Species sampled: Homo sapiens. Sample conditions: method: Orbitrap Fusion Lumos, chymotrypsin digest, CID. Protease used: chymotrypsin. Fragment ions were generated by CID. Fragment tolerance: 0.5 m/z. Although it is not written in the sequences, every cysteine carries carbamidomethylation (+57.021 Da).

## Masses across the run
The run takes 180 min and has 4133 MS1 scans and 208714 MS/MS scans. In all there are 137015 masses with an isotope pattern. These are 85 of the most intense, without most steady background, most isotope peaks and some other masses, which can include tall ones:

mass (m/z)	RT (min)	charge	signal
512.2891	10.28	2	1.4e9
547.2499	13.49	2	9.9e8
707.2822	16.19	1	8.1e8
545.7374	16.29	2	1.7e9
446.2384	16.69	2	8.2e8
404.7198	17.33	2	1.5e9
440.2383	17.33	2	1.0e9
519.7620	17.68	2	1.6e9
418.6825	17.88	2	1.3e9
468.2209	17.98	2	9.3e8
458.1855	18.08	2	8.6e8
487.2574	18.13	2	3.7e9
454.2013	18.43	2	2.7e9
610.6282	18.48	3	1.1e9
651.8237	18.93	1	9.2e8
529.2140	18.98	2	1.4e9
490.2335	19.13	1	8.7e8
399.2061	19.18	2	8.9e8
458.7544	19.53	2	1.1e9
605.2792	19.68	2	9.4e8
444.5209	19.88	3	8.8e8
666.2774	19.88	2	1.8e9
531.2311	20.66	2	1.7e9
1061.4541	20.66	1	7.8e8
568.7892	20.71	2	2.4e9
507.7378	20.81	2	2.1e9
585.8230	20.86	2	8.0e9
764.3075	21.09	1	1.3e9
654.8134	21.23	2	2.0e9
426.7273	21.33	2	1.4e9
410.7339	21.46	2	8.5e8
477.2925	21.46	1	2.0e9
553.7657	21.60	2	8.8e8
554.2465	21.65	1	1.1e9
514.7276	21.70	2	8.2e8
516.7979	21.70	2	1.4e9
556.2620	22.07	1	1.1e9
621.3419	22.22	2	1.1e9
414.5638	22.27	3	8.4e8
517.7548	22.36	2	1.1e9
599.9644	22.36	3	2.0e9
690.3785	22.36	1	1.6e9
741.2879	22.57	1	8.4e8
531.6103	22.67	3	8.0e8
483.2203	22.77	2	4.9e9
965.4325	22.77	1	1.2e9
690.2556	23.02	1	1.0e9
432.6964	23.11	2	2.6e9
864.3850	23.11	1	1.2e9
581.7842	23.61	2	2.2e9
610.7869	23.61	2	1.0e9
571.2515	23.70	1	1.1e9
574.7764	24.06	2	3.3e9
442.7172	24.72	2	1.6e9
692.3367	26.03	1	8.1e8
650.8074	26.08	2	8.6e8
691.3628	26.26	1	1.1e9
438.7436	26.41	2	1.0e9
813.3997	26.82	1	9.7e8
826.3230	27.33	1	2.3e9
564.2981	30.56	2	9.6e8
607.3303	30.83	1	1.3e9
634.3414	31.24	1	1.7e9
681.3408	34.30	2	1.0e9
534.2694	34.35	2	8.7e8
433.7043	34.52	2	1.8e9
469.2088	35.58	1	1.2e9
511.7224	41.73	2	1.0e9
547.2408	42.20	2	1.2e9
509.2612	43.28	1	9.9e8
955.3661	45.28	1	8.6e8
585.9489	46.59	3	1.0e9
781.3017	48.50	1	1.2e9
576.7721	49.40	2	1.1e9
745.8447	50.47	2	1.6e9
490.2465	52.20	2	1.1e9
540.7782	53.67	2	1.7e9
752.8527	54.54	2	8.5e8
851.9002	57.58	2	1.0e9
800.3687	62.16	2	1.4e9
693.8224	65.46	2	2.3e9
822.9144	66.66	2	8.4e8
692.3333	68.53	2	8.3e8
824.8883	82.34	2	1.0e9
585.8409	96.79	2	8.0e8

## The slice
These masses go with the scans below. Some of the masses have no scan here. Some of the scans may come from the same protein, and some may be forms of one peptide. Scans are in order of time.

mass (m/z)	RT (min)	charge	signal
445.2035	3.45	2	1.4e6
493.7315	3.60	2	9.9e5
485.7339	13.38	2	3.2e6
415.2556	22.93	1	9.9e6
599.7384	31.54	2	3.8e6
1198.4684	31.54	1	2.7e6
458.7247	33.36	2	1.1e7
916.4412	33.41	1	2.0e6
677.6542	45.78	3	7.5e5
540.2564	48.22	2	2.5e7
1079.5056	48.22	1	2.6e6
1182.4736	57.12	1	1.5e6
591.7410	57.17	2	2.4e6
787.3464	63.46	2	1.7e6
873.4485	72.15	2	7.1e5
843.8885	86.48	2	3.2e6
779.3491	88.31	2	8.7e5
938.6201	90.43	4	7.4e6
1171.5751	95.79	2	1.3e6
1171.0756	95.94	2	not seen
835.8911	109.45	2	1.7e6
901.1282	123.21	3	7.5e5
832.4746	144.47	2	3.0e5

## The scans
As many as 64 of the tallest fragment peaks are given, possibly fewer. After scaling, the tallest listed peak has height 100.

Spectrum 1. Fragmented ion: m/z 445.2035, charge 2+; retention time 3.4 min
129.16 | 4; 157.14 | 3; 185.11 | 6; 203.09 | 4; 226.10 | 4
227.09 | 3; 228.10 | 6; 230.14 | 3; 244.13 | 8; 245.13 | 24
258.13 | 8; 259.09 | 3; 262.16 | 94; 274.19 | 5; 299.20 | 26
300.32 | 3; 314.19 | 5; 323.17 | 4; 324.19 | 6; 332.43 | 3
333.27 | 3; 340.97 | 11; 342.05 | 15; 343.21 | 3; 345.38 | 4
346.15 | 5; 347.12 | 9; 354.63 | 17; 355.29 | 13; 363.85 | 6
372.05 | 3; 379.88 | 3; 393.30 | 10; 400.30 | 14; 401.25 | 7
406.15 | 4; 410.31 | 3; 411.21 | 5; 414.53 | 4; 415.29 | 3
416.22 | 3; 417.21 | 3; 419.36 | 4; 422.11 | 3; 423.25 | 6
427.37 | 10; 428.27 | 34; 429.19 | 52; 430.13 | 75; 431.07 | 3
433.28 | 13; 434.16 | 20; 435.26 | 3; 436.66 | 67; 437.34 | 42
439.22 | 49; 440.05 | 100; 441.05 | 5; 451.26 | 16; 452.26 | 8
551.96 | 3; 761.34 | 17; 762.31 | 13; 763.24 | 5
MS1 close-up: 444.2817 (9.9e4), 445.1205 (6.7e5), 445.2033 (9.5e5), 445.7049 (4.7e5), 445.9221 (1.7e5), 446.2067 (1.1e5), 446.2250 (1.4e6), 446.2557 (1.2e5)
Assignment: KGAGHPCY, high, 99%
Matched peaks:
y2 342.05
y3 439.22
y7 761.34
b4 314.19
b5 451.26
y2-H2O 324.19
b5-H2O 433.28
b5-NH3 434.16
precursor-H2O^2 436.66
b5-NH3 13C 435.26

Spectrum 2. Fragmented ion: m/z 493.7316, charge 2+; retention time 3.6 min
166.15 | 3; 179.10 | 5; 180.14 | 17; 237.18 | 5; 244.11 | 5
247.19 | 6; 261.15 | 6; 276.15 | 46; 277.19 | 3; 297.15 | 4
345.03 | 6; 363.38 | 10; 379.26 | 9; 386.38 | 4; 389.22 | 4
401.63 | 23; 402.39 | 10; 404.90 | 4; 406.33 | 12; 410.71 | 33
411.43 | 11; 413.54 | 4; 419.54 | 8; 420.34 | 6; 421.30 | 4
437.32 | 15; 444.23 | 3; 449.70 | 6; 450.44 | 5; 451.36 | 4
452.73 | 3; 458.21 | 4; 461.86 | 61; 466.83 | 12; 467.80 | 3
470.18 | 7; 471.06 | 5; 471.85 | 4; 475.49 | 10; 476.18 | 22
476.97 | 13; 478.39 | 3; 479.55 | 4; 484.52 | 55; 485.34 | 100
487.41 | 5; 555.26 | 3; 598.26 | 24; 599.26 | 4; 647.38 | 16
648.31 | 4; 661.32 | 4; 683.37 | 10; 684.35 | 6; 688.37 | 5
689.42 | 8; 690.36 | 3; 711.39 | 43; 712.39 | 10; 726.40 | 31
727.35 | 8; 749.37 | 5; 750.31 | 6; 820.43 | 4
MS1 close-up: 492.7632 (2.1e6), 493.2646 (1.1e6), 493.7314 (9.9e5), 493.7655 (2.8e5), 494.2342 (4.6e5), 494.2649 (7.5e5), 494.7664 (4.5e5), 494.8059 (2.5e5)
Assignment: IM(+15.99)KGAGHPC, high, 99%
Matched peaks:
y1 179.10
y2 276.15
y4 470.18
y6 598.26
y7 726.40
y8^2 437.32
b2 261.15
b3 389.22
b7 711.39
a7 683.37
precursor-H2O^2 484.52
y6 13C 599.26
b7 13C 712.39
y7 13C 727.35

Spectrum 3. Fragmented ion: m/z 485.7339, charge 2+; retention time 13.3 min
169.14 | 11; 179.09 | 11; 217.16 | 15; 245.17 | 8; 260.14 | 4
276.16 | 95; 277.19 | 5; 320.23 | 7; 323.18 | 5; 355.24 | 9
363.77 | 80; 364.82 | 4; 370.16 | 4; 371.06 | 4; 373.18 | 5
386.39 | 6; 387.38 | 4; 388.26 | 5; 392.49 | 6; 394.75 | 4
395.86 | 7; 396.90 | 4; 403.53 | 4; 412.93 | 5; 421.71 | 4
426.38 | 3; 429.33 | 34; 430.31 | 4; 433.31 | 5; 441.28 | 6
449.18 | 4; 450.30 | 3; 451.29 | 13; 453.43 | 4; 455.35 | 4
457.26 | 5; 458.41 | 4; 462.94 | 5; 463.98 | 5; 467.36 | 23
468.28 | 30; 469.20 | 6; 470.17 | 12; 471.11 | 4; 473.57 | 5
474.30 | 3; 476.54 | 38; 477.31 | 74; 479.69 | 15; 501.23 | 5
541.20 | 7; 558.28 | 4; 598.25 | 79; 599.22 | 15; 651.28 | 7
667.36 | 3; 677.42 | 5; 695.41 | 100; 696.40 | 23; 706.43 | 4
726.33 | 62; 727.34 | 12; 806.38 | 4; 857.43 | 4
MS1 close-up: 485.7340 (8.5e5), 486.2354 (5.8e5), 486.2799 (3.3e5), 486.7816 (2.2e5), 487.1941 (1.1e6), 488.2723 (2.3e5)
Against scan 2, this peptide measures about 16.00 Da lighter. Recurring here: that scan's y1, y2, y4, y6 and y7. Shifted by that mass, divided by the ion's charge: scan 2's b2 to 245.17, b3 to 373.18, b7 to 695.41, y8^2 to 429.33.
Assignment: IMKGAGHPC, high, 99%
Matched peaks:
y1 179.09
y2 276.16
y4 470.17
y5 541.20
y6 598.25
y7 726.33
y7^2 363.77
y8 857.43
y8^2 429.33
b2 245.17
b3 373.18
b4 430.31
b5 501.23
b6 558.28
b7 695.41
b3-H2O 355.24
b7-H2O 677.42
a2 217.16
a7 667.36
precursor-H2O^2 476.54
y4 13C 471.11
y6 13C 599.22
b7 13C 696.40
y7 13C 727.34

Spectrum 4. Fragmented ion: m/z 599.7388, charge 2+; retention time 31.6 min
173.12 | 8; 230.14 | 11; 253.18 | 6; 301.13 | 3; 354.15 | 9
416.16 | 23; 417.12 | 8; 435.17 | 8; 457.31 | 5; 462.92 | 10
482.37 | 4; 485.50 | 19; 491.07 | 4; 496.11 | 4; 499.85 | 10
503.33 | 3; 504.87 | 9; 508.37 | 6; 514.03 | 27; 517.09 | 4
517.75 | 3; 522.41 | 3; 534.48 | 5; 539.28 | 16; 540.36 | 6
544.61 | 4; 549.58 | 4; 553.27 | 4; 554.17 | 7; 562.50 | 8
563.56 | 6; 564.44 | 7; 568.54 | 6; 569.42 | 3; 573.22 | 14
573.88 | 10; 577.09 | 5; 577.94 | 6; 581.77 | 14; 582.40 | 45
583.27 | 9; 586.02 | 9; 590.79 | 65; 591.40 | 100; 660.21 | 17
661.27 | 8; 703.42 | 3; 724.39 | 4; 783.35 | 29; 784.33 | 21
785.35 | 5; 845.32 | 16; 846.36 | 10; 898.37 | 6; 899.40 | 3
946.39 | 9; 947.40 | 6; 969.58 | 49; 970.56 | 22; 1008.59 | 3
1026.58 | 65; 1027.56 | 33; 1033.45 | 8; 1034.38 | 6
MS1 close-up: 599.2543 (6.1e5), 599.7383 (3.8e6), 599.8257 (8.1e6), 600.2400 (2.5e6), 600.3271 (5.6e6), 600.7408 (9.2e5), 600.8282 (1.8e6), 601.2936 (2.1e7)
Assignment: GDQDPM(+15.99)GQTSF, high, 99%
Matched peaks:
y2 253.18
y3 354.15
y4 482.37
y5 539.28
y7 783.35
y8 898.37
y9 1026.58
b2 173.12
b3 301.13
b4 416.16
b6 660.21
b8 845.32
b9 946.39
b10 1033.45
b5-NH3 496.11
precursor-H2O^2 590.79
b4 13C 417.12
y5 13C 540.36
b6 13C 661.27
b8 13C 846.36
y8 13C 899.40
b9 13C 947.40
y9 13C 1027.56
b10 13C 1034.38

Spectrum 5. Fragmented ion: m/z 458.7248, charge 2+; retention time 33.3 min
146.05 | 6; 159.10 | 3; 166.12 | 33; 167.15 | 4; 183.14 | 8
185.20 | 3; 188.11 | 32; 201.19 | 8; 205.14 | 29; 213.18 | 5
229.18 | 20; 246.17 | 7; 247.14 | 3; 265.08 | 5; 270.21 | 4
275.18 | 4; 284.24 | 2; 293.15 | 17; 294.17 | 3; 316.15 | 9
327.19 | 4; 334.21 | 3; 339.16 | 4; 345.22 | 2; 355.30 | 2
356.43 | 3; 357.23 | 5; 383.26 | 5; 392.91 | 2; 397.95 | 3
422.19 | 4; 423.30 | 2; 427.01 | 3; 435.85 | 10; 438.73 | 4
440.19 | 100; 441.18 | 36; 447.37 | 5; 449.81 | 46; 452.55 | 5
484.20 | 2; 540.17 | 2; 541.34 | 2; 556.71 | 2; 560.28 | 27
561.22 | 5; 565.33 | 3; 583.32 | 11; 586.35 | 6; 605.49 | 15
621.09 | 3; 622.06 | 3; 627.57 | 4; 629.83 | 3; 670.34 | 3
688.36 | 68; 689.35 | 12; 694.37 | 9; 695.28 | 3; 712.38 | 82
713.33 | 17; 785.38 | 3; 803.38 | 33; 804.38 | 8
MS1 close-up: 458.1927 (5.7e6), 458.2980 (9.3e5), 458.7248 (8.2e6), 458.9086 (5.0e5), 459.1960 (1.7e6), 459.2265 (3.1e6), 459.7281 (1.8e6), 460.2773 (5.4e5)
Assignment: LDKPEEW, high, 99%
Matched peaks:
y1 205.14
y2 334.21
y4 560.28
y5 688.36
y6 803.38
b2 229.18
b3 357.23
b5 583.32
b6 712.38
y2-H2O 316.15
y5-H2O 670.34
y6-H2O 785.38
b3-H2O 339.16
b5-H2O 565.33
b6-H2O 694.37
a2 201.19
precursor-H2O^2 449.81
immonium W 159.10
y4 13C 561.22
y5 13C 689.35
b6 13C 713.33
y6 13C 804.38

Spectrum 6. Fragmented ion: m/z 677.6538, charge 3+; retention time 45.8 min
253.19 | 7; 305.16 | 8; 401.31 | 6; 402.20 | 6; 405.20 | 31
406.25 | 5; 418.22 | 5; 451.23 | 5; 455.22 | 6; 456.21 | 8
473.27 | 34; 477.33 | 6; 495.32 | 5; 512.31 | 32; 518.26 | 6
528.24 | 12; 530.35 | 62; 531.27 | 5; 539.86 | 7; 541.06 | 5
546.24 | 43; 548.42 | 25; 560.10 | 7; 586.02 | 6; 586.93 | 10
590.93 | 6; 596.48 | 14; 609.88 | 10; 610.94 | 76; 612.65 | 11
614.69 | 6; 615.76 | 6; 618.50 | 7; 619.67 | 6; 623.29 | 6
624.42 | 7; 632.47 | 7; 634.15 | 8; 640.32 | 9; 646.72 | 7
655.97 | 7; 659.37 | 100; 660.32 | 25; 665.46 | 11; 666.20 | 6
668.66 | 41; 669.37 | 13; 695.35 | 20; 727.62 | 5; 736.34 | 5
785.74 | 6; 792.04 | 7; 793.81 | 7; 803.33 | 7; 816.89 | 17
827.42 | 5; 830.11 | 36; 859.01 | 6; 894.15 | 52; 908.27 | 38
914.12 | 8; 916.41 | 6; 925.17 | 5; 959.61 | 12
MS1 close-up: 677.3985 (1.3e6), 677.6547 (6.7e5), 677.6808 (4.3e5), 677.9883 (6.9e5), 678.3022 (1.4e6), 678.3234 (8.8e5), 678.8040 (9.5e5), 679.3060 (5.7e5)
Against scan 3, this peptide measures about 1060.49 Da heavier. Recurring here: that scan's b7. Moved by the same mass, divided by the ion's charge: that scan's y7^2 to 894.15 (y15^2 here), y8^2 to 959.61 (y16^2 here).
Assignment: IMKGAGHPCYLDKPEEW, high, 99%
Matched peaks:
y4 560.10
y6 803.33
y7 916.41
y10^2 668.66
y14^2 830.11
y15^2 894.15
y15^3 596.48
y16^2 959.61
y16^3 640.32
b7 695.35
b13^2 736.34
b16^2 914.12
b16^3 609.88

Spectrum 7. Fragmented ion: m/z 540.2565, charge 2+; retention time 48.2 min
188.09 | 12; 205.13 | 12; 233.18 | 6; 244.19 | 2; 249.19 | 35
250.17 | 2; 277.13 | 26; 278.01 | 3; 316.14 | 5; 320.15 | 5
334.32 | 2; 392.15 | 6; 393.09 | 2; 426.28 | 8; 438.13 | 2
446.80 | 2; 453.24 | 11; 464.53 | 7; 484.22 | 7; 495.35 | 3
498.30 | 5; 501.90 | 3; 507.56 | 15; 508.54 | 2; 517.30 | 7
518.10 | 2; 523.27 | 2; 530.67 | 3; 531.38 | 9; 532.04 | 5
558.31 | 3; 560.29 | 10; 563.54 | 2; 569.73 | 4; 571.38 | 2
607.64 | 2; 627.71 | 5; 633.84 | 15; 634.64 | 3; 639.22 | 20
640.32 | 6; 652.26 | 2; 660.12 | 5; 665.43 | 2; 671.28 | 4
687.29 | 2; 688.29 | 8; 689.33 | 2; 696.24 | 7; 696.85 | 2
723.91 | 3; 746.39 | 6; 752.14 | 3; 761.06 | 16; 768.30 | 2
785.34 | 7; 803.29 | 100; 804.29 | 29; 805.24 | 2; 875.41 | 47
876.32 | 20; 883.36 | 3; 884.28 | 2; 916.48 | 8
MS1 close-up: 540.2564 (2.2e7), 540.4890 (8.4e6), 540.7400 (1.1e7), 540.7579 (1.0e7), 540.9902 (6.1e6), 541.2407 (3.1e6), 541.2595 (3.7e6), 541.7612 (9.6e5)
Compared with scan 5, this peptide measures about 163.06 Da heavier. Recurring here: scan 5's y1, y4, y5 and y6. Shifted by that mass: scan 5's b2 to 392.15 (b3 here), b5 to 746.39 (b6 here), b6 to 875.41 (b7 here).
Assignment: YLDKPEEW, high, 99%
Matched peaks:
y1 205.13
y4 560.29
y5 688.29
y6 803.29
y7 916.48
b2 277.13
b3 392.15
b6 746.39
b7 875.41
y1-NH3 188.09
y2-H2O 316.14
y5-NH3 671.28
y6-H2O 785.34
a2 249.19
precursor-H2O^2 531.38
b3 13C 393.09
y5 13C 689.33
y6 13C 804.29
b7 13C 876.32

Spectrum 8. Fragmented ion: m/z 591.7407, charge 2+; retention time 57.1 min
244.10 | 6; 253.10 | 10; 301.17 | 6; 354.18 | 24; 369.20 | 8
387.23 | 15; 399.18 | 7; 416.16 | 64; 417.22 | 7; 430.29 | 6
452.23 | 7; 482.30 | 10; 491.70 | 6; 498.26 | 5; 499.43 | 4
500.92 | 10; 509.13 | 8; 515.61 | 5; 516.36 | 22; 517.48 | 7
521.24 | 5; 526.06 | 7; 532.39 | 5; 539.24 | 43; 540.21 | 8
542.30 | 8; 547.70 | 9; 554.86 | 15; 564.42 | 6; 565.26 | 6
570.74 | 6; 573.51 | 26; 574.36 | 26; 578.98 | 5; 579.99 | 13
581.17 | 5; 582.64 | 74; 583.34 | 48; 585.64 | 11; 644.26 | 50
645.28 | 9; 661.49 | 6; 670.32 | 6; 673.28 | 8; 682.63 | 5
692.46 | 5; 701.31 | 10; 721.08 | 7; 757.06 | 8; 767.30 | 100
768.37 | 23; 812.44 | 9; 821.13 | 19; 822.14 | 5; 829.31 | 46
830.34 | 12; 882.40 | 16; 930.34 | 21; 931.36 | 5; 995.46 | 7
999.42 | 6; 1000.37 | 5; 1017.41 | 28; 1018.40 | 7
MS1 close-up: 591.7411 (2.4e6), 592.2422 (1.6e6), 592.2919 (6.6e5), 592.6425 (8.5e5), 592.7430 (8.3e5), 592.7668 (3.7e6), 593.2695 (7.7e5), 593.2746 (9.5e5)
Compared with scan 4, the neutral mass is about 16.00 Da lighter. The peaks in common include scan 4's b3, b4, y2, y3, y4 and y5. Shifted by that mass: scan 4's b6 to 644.26, b8 to 829.31, b9 to 930.34, b10 to 1017.41, y7 to 767.30.
Assignment: GDQDPMGQTSF, high, 99%
Matched peaks:
y2 253.10
y3 354.18
y4 482.30
y5 539.24
y6 670.32
y7 767.30
y8 882.40
b3 301.17
b4 416.16
b6 644.26
b7 701.31
b8 829.31
b9 930.34
b10 1017.41
y5-H2O 521.24
b4-NH3 399.18
b10-H2O 999.42
a7 673.28
precursor-H2O^2 582.64
b4 13C 417.22
y5 13C 540.21
b6 13C 645.28
y7 13C 768.37
b8 13C 830.34
b9 13C 931.36
b10 13C 1018.40

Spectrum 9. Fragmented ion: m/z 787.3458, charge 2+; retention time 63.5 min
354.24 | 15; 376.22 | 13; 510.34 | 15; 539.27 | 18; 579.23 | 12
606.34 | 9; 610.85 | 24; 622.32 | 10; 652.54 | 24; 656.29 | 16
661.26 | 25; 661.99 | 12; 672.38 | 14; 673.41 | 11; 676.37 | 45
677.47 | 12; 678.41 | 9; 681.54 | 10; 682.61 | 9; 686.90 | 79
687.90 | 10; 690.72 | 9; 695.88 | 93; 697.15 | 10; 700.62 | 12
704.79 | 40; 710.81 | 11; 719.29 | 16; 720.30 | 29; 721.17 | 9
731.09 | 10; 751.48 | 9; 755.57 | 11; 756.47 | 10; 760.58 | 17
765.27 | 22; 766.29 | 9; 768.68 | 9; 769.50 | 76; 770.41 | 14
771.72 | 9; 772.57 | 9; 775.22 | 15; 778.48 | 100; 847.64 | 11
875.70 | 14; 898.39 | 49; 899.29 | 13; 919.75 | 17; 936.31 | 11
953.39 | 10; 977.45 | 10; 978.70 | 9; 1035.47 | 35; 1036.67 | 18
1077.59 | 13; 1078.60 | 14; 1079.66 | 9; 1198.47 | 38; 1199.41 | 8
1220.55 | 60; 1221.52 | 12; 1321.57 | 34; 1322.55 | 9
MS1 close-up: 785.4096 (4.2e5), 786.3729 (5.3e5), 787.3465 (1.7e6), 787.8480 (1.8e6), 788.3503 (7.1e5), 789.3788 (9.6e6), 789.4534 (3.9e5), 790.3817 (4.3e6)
Relative to scan 4, the neutral mass is about 375.21 Da heavier. Shared peaks include scan 4's y3, y5 and y8. Shifted by that mass: that scan's b3 to 676.37 (b6 here), b6 to 1035.47 (b9 here), b8 to 1220.55 (b11 here), b9 to 1321.57 (b12 here).
Assignment: IVYGDQDPM(+15.99)GQTSF, fairly high, 90%
Matched peaks:
y3 354.24
y5 539.27
y8 898.39
y11 1198.47
b3 376.22
b6 676.37
b9 1035.47
b11 1220.55
b12 1321.57
precursor-H2O^2 778.48
b6 13C 677.47
y8 13C 899.29
b9 13C 1036.67
y11 13C 1199.41
b11 13C 1221.52
b12 13C 1322.55

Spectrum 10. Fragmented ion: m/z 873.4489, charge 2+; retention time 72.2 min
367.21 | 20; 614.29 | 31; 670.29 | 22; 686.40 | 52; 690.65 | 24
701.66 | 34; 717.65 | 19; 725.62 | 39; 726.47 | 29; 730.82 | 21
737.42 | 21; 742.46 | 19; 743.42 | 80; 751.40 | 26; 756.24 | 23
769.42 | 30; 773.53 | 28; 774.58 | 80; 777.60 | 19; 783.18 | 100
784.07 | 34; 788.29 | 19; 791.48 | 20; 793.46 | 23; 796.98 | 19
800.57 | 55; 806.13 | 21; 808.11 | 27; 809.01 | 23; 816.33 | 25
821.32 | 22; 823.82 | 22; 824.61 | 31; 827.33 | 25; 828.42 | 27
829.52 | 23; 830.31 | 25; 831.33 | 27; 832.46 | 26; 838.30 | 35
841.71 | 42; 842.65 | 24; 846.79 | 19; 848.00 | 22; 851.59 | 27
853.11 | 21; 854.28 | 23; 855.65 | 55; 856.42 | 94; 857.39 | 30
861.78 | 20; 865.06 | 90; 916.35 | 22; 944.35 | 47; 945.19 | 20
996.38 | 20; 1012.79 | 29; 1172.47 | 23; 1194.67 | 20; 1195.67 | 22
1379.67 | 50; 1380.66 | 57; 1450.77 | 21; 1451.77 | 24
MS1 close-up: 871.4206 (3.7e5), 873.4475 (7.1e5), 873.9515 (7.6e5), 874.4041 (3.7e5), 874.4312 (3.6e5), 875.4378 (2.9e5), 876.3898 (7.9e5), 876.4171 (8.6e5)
Assignment: VPVAPICTDKINAANY, high, 99%
Matched peaks:
y7 793.46
y15^2 823.82
b7 737.42
b8 838.30
b11 1194.67
b15^2 783.18
b4 or y3 367.21
y12 or b13 1379.67
b14 or y13 1450.77

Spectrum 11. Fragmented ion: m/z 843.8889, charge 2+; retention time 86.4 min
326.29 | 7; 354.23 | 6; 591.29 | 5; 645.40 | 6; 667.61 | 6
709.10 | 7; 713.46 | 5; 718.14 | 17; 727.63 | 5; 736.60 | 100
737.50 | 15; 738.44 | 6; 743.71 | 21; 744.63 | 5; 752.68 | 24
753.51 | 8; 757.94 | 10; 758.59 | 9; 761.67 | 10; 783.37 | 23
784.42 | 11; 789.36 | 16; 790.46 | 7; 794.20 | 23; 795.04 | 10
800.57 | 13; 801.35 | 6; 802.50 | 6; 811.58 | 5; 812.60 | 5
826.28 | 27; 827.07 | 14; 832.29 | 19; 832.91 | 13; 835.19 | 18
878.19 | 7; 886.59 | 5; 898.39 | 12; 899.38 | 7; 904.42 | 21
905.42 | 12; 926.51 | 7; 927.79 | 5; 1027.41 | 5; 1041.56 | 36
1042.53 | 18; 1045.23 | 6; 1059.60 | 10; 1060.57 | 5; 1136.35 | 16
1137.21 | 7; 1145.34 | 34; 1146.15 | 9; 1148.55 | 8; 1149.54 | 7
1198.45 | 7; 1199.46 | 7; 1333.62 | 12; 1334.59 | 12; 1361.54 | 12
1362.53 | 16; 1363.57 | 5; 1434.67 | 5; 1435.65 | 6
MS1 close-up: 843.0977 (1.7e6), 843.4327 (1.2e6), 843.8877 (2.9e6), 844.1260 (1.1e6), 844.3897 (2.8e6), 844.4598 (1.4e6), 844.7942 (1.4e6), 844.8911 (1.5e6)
Relative to scan 9, this peptide measures about 113.09 Da heavier. Shared peaks include scan 9's y3, y8 and y11. Moved by the same mass: scan 9's b6 to 789.36 (b7 here), b9 to 1148.55 (b10 here), b11 to 1333.62 (b12 here), b12 to 1434.67 (b13 here).
Assignment: LIVYGDQDPM(+15.99)GQTSF, fairly high, 90%
Matched peaks:
y3 354.23
y7 783.37
y8 898.39
y11 1198.45
y12 1361.54
b3 326.29
b7 789.36
b8 904.42
b10 1148.55
b12 1333.62
b13 1434.67
precursor-H2O^2 835.19
y7 13C 784.42
b7 13C 790.46
y8 13C 899.38
b8 13C 905.42
b12 13C 1334.59

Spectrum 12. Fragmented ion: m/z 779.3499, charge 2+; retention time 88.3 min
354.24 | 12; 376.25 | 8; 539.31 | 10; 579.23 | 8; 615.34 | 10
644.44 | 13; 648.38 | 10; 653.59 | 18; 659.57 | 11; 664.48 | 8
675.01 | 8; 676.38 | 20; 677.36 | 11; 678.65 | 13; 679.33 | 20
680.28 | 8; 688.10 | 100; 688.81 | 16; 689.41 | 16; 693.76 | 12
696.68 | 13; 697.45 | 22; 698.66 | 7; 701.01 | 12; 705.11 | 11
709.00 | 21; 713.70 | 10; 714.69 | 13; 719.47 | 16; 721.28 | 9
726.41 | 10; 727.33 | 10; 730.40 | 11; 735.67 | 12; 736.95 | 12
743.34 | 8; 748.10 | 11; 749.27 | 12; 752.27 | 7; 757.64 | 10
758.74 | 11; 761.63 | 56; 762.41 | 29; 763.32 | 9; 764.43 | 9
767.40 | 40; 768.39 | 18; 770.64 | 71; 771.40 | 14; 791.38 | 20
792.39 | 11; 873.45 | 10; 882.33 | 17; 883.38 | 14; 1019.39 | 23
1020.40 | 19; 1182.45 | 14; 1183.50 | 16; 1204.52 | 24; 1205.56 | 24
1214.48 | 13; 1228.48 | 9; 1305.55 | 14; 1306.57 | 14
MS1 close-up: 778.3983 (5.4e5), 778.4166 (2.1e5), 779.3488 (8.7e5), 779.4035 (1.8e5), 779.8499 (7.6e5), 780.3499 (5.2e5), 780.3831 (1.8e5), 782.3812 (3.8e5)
Against scan 9, the neutral mass is about 15.99 Da lighter. The peaks in common include that scan's b3, b6, y3 and y5. Moved by the same mass: that scan's b9 to 1019.39, b11 to 1204.52, b12 to 1305.55, y8 to 882.33, y11 to 1182.45.
Assignment: IVYGDQDPMGQTSF, fairly high, 90%
Matched peaks:
y3 354.24
y5 539.31
y7 767.40
y8 882.33
y11 1182.45
b3 376.25
b6 676.38
b7 791.38
b9 1019.39
b11 1204.52
b12 1305.55
a6 648.38
precursor-H2O^2 770.64
b6 13C 677.36
y7 13C 768.39
b7 13C 792.39
b12 13C 1306.57

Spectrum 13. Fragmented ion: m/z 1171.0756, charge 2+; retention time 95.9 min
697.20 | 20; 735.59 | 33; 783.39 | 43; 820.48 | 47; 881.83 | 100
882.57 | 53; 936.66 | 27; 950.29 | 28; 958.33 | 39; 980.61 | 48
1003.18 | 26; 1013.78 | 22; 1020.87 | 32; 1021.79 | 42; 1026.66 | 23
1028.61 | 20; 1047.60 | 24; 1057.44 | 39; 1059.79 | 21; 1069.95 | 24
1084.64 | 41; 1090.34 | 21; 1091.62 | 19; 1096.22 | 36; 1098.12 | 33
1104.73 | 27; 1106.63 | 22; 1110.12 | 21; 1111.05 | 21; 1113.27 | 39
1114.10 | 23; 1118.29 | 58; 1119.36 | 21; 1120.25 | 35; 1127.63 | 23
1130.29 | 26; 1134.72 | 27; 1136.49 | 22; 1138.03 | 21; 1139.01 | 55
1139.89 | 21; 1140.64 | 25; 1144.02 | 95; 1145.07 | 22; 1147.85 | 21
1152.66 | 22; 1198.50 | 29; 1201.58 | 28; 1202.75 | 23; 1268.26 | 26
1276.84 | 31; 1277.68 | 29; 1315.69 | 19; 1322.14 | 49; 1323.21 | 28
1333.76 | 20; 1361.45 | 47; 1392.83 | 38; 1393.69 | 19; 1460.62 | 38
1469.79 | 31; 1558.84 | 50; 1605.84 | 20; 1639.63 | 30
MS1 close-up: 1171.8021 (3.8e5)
Compared with scan 11, this peptide measures about 654.37 Da heavier. The peaks in common include that scan's y7, y11 and y12. Shifted by that mass: scan 11's b3 to 980.61 (b10 here), b8 to 1558.84 (b15 here).
Assignment: ASVKTPALIVYGDQDPM(+15.99)GQTSF, fairly high, 90%
Matched peaks:
y7 783.39
y11 1198.50
y12 1361.45
y13 1460.62
b10 980.61
b13 1315.69
b15 1558.84

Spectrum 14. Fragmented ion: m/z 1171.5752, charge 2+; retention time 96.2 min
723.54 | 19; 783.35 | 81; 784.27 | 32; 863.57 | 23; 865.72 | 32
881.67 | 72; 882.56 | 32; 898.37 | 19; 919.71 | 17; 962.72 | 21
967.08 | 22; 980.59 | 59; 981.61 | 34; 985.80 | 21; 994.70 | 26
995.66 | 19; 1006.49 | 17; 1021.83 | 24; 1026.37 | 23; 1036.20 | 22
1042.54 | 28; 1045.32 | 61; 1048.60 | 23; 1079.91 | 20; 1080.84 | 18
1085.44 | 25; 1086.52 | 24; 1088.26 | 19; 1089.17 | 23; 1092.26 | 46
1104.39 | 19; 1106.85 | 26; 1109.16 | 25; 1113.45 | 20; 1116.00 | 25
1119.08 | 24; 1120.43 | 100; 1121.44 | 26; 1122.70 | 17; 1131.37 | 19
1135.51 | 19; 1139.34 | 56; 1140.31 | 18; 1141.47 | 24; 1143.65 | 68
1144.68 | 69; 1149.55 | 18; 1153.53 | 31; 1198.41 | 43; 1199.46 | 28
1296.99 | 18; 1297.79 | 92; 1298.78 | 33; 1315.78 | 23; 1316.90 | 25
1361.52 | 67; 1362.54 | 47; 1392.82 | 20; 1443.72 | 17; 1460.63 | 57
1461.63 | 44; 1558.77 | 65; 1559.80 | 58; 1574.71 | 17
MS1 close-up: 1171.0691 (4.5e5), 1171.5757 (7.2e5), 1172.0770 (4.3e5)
Assignment: ASVKTPALIVYGDQDPM(+15.99)GQTSF picked at isotope +1, high, 98%
Matched peaks:
y7 783.35
y8 898.37
y9 1026.37
y10 1141.47
y11 1198.41
y12 1361.52
y13 1460.63
y19^2 1042.54
y20^2 1092.26
y21^2 1135.51
b9 881.67
b10 980.59
b11 1143.65
b13 1315.78
b14 1443.72
b15 1558.77
b9-H2O 863.57
y7 13C 784.27
b9 13C 882.56
b10 13C 981.61
y11 13C 1199.46
y12 13C 1362.54
y13 13C 1461.63
b15 13C 1559.80

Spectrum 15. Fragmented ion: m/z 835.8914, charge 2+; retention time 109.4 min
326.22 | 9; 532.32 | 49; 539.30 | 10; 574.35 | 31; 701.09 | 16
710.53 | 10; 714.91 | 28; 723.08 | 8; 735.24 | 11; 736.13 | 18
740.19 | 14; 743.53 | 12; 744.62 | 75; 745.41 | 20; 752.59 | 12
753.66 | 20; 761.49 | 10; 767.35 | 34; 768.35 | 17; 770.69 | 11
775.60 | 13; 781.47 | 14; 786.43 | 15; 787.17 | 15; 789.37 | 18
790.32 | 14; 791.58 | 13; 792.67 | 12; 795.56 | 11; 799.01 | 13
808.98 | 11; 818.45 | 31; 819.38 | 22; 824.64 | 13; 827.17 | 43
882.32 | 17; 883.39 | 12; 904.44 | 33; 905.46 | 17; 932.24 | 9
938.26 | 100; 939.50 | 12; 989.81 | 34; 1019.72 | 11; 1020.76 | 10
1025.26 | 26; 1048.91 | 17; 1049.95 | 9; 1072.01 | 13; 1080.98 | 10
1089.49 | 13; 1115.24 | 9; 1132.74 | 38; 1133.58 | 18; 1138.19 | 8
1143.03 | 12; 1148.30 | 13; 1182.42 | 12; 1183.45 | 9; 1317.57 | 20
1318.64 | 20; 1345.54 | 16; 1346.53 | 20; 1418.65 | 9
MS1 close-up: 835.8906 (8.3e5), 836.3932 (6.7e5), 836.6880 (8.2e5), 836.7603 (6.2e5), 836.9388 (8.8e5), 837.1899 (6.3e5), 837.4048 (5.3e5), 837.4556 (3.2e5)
Relative to scan 11, the neutral mass is about 16.00 Da lighter. Shared peaks include that scan's b3, b7 and b8. Shifted by that mass: that scan's b12 to 1317.57, b13 to 1418.65, y7 to 767.35, y8 to 882.32, y11 to 1182.42.
Assignment: LIVYGDQDPMGQTSF, high, 99%
Matched peaks:
y5 539.30
y7 767.35
y8 882.32
y11 1182.42
y12 1345.54
b3 326.22
b7 789.37
b8 904.44
b12 1317.57
b13 1418.65
precursor-H2O^2 827.17
y7 13C 768.35
y8 13C 883.39
b8 13C 905.46
y11 13C 1183.45
b12 13C 1318.64

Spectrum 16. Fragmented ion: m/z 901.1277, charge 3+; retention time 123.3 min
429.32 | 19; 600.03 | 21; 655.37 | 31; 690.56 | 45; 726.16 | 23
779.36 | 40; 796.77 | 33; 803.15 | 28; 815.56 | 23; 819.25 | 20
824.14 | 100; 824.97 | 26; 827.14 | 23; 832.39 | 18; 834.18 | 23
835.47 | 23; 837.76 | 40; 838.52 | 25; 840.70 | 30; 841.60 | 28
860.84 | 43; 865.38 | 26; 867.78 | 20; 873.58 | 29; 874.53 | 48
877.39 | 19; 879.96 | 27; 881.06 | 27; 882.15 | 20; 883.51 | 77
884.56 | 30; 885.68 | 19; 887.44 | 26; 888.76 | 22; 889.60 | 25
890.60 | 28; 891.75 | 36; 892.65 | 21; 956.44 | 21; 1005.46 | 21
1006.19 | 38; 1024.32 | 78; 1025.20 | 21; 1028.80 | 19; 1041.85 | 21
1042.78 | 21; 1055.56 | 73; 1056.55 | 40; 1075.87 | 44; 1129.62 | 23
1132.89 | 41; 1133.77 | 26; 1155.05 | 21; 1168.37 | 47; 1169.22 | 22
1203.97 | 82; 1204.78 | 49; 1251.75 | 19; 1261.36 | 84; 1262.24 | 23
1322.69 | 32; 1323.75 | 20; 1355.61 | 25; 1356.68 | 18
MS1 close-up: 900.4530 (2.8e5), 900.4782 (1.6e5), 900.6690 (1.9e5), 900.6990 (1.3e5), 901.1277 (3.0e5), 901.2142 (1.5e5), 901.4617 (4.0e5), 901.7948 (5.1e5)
Assignment: TAPGSQLPGFVPVAPICTDKINAANY, fairly high, 90%
Matched peaks:
y12^2 690.56
y13^2 726.16
y15^2 824.14
y16^2 873.58
y19^2 1024.32
b7 655.37
b10 956.44
b11 1055.56
b14 1322.69
b21^2 1075.87
b22^2 1132.89
b23^2 1168.37
b24^2 1203.97
b13 or b25-H2O^2 1251.75
b11 13C 1056.55
b14 13C 1323.75

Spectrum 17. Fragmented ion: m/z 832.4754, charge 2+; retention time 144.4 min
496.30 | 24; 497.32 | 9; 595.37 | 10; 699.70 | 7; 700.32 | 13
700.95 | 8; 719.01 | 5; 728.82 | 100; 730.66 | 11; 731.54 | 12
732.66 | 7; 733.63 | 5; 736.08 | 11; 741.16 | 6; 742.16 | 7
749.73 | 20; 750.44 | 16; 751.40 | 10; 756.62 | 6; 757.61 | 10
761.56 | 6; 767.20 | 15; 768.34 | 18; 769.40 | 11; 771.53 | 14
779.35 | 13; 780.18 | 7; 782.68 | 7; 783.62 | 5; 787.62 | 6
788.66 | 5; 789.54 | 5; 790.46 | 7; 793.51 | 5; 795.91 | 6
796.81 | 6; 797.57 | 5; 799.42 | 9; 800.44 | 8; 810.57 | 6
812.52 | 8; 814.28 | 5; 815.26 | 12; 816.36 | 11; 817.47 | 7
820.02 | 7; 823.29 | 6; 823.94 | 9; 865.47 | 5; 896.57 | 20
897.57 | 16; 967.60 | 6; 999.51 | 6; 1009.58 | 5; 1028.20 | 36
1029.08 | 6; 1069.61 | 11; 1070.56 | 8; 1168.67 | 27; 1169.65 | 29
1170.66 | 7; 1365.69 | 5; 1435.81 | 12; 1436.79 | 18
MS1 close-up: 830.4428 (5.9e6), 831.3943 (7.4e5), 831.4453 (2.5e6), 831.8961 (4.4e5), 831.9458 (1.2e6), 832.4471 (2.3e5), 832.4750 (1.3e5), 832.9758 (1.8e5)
Assignment: LTAPGSQLPGFVPVAPI, fairly high, 90%
Matched peaks:
y5 496.30
y6 595.37
y8 799.42
y9 896.57
y10 1009.58
b8 768.34
b9 865.47
b11 1069.61
b12 1168.67
b15 1435.81
b8-H2O 750.44
y5 13C 497.32
b8 13C 769.40
b11 13C 1070.56

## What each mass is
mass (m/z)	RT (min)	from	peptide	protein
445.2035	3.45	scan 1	KGAGHPCY	ABHD14B
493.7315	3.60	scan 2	IM(+15.99)KGAGHPC	ABHD14B
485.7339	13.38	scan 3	IMKGAGHPC	ABHD14B
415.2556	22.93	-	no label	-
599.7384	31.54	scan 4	GDQDPM(+15.99)GQTSF	ABHD14B
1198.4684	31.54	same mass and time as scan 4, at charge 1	GDQDPM(+15.99)GQTSF	ABHD14B
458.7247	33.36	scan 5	LDKPEEW	ABHD14B
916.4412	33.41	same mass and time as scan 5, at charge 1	LDKPEEW	ABHD14B
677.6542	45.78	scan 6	IMKGAGHPCYLDKPEEW	ABHD14B
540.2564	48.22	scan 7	YLDKPEEW	ABHD14B
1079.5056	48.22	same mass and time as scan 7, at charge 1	YLDKPEEW	ABHD14B
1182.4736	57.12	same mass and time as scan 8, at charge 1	GDQDPMGQTSF	ABHD14B
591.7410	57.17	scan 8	GDQDPMGQTSF	ABHD14B
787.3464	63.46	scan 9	IVYGDQDPM(+15.99)GQTSF	ABHD14B
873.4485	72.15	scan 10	VPVAPICTDKINAANY	ABHD14B
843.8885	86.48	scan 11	LIVYGDQDPM(+15.99)GQTSF	ABHD14B
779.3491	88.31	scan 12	IVYGDQDPMGQTSF	ABHD14B
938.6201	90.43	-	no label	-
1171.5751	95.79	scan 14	ASVKTPALIVYGDQDPM(+15.99)GQTSF picked at isotope +1	ABHD14B
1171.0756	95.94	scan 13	ASVKTPALIVYGDQDPM(+15.99)GQTSF	ABHD14B
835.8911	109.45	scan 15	LIVYGDQDPMGQTSF	ABHD14B
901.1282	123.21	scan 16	TAPGSQLPGFVPVAPICTDKINAANY	ABHD14B
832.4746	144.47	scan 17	LTAPGSQLPGFVPVAPI	ABHD14B

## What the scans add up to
- Scans 1, 2, 3, 4, 5, 6, 7, 8, 9, 10, 11, 12, 13, 14, 15, 16 and 17: 12 peptides of Putative protein-lysine deacylase ABHD14B (ABHD14B, Q96IU4). These scans cover residues 121-169 and 182-198 of its 210 residues.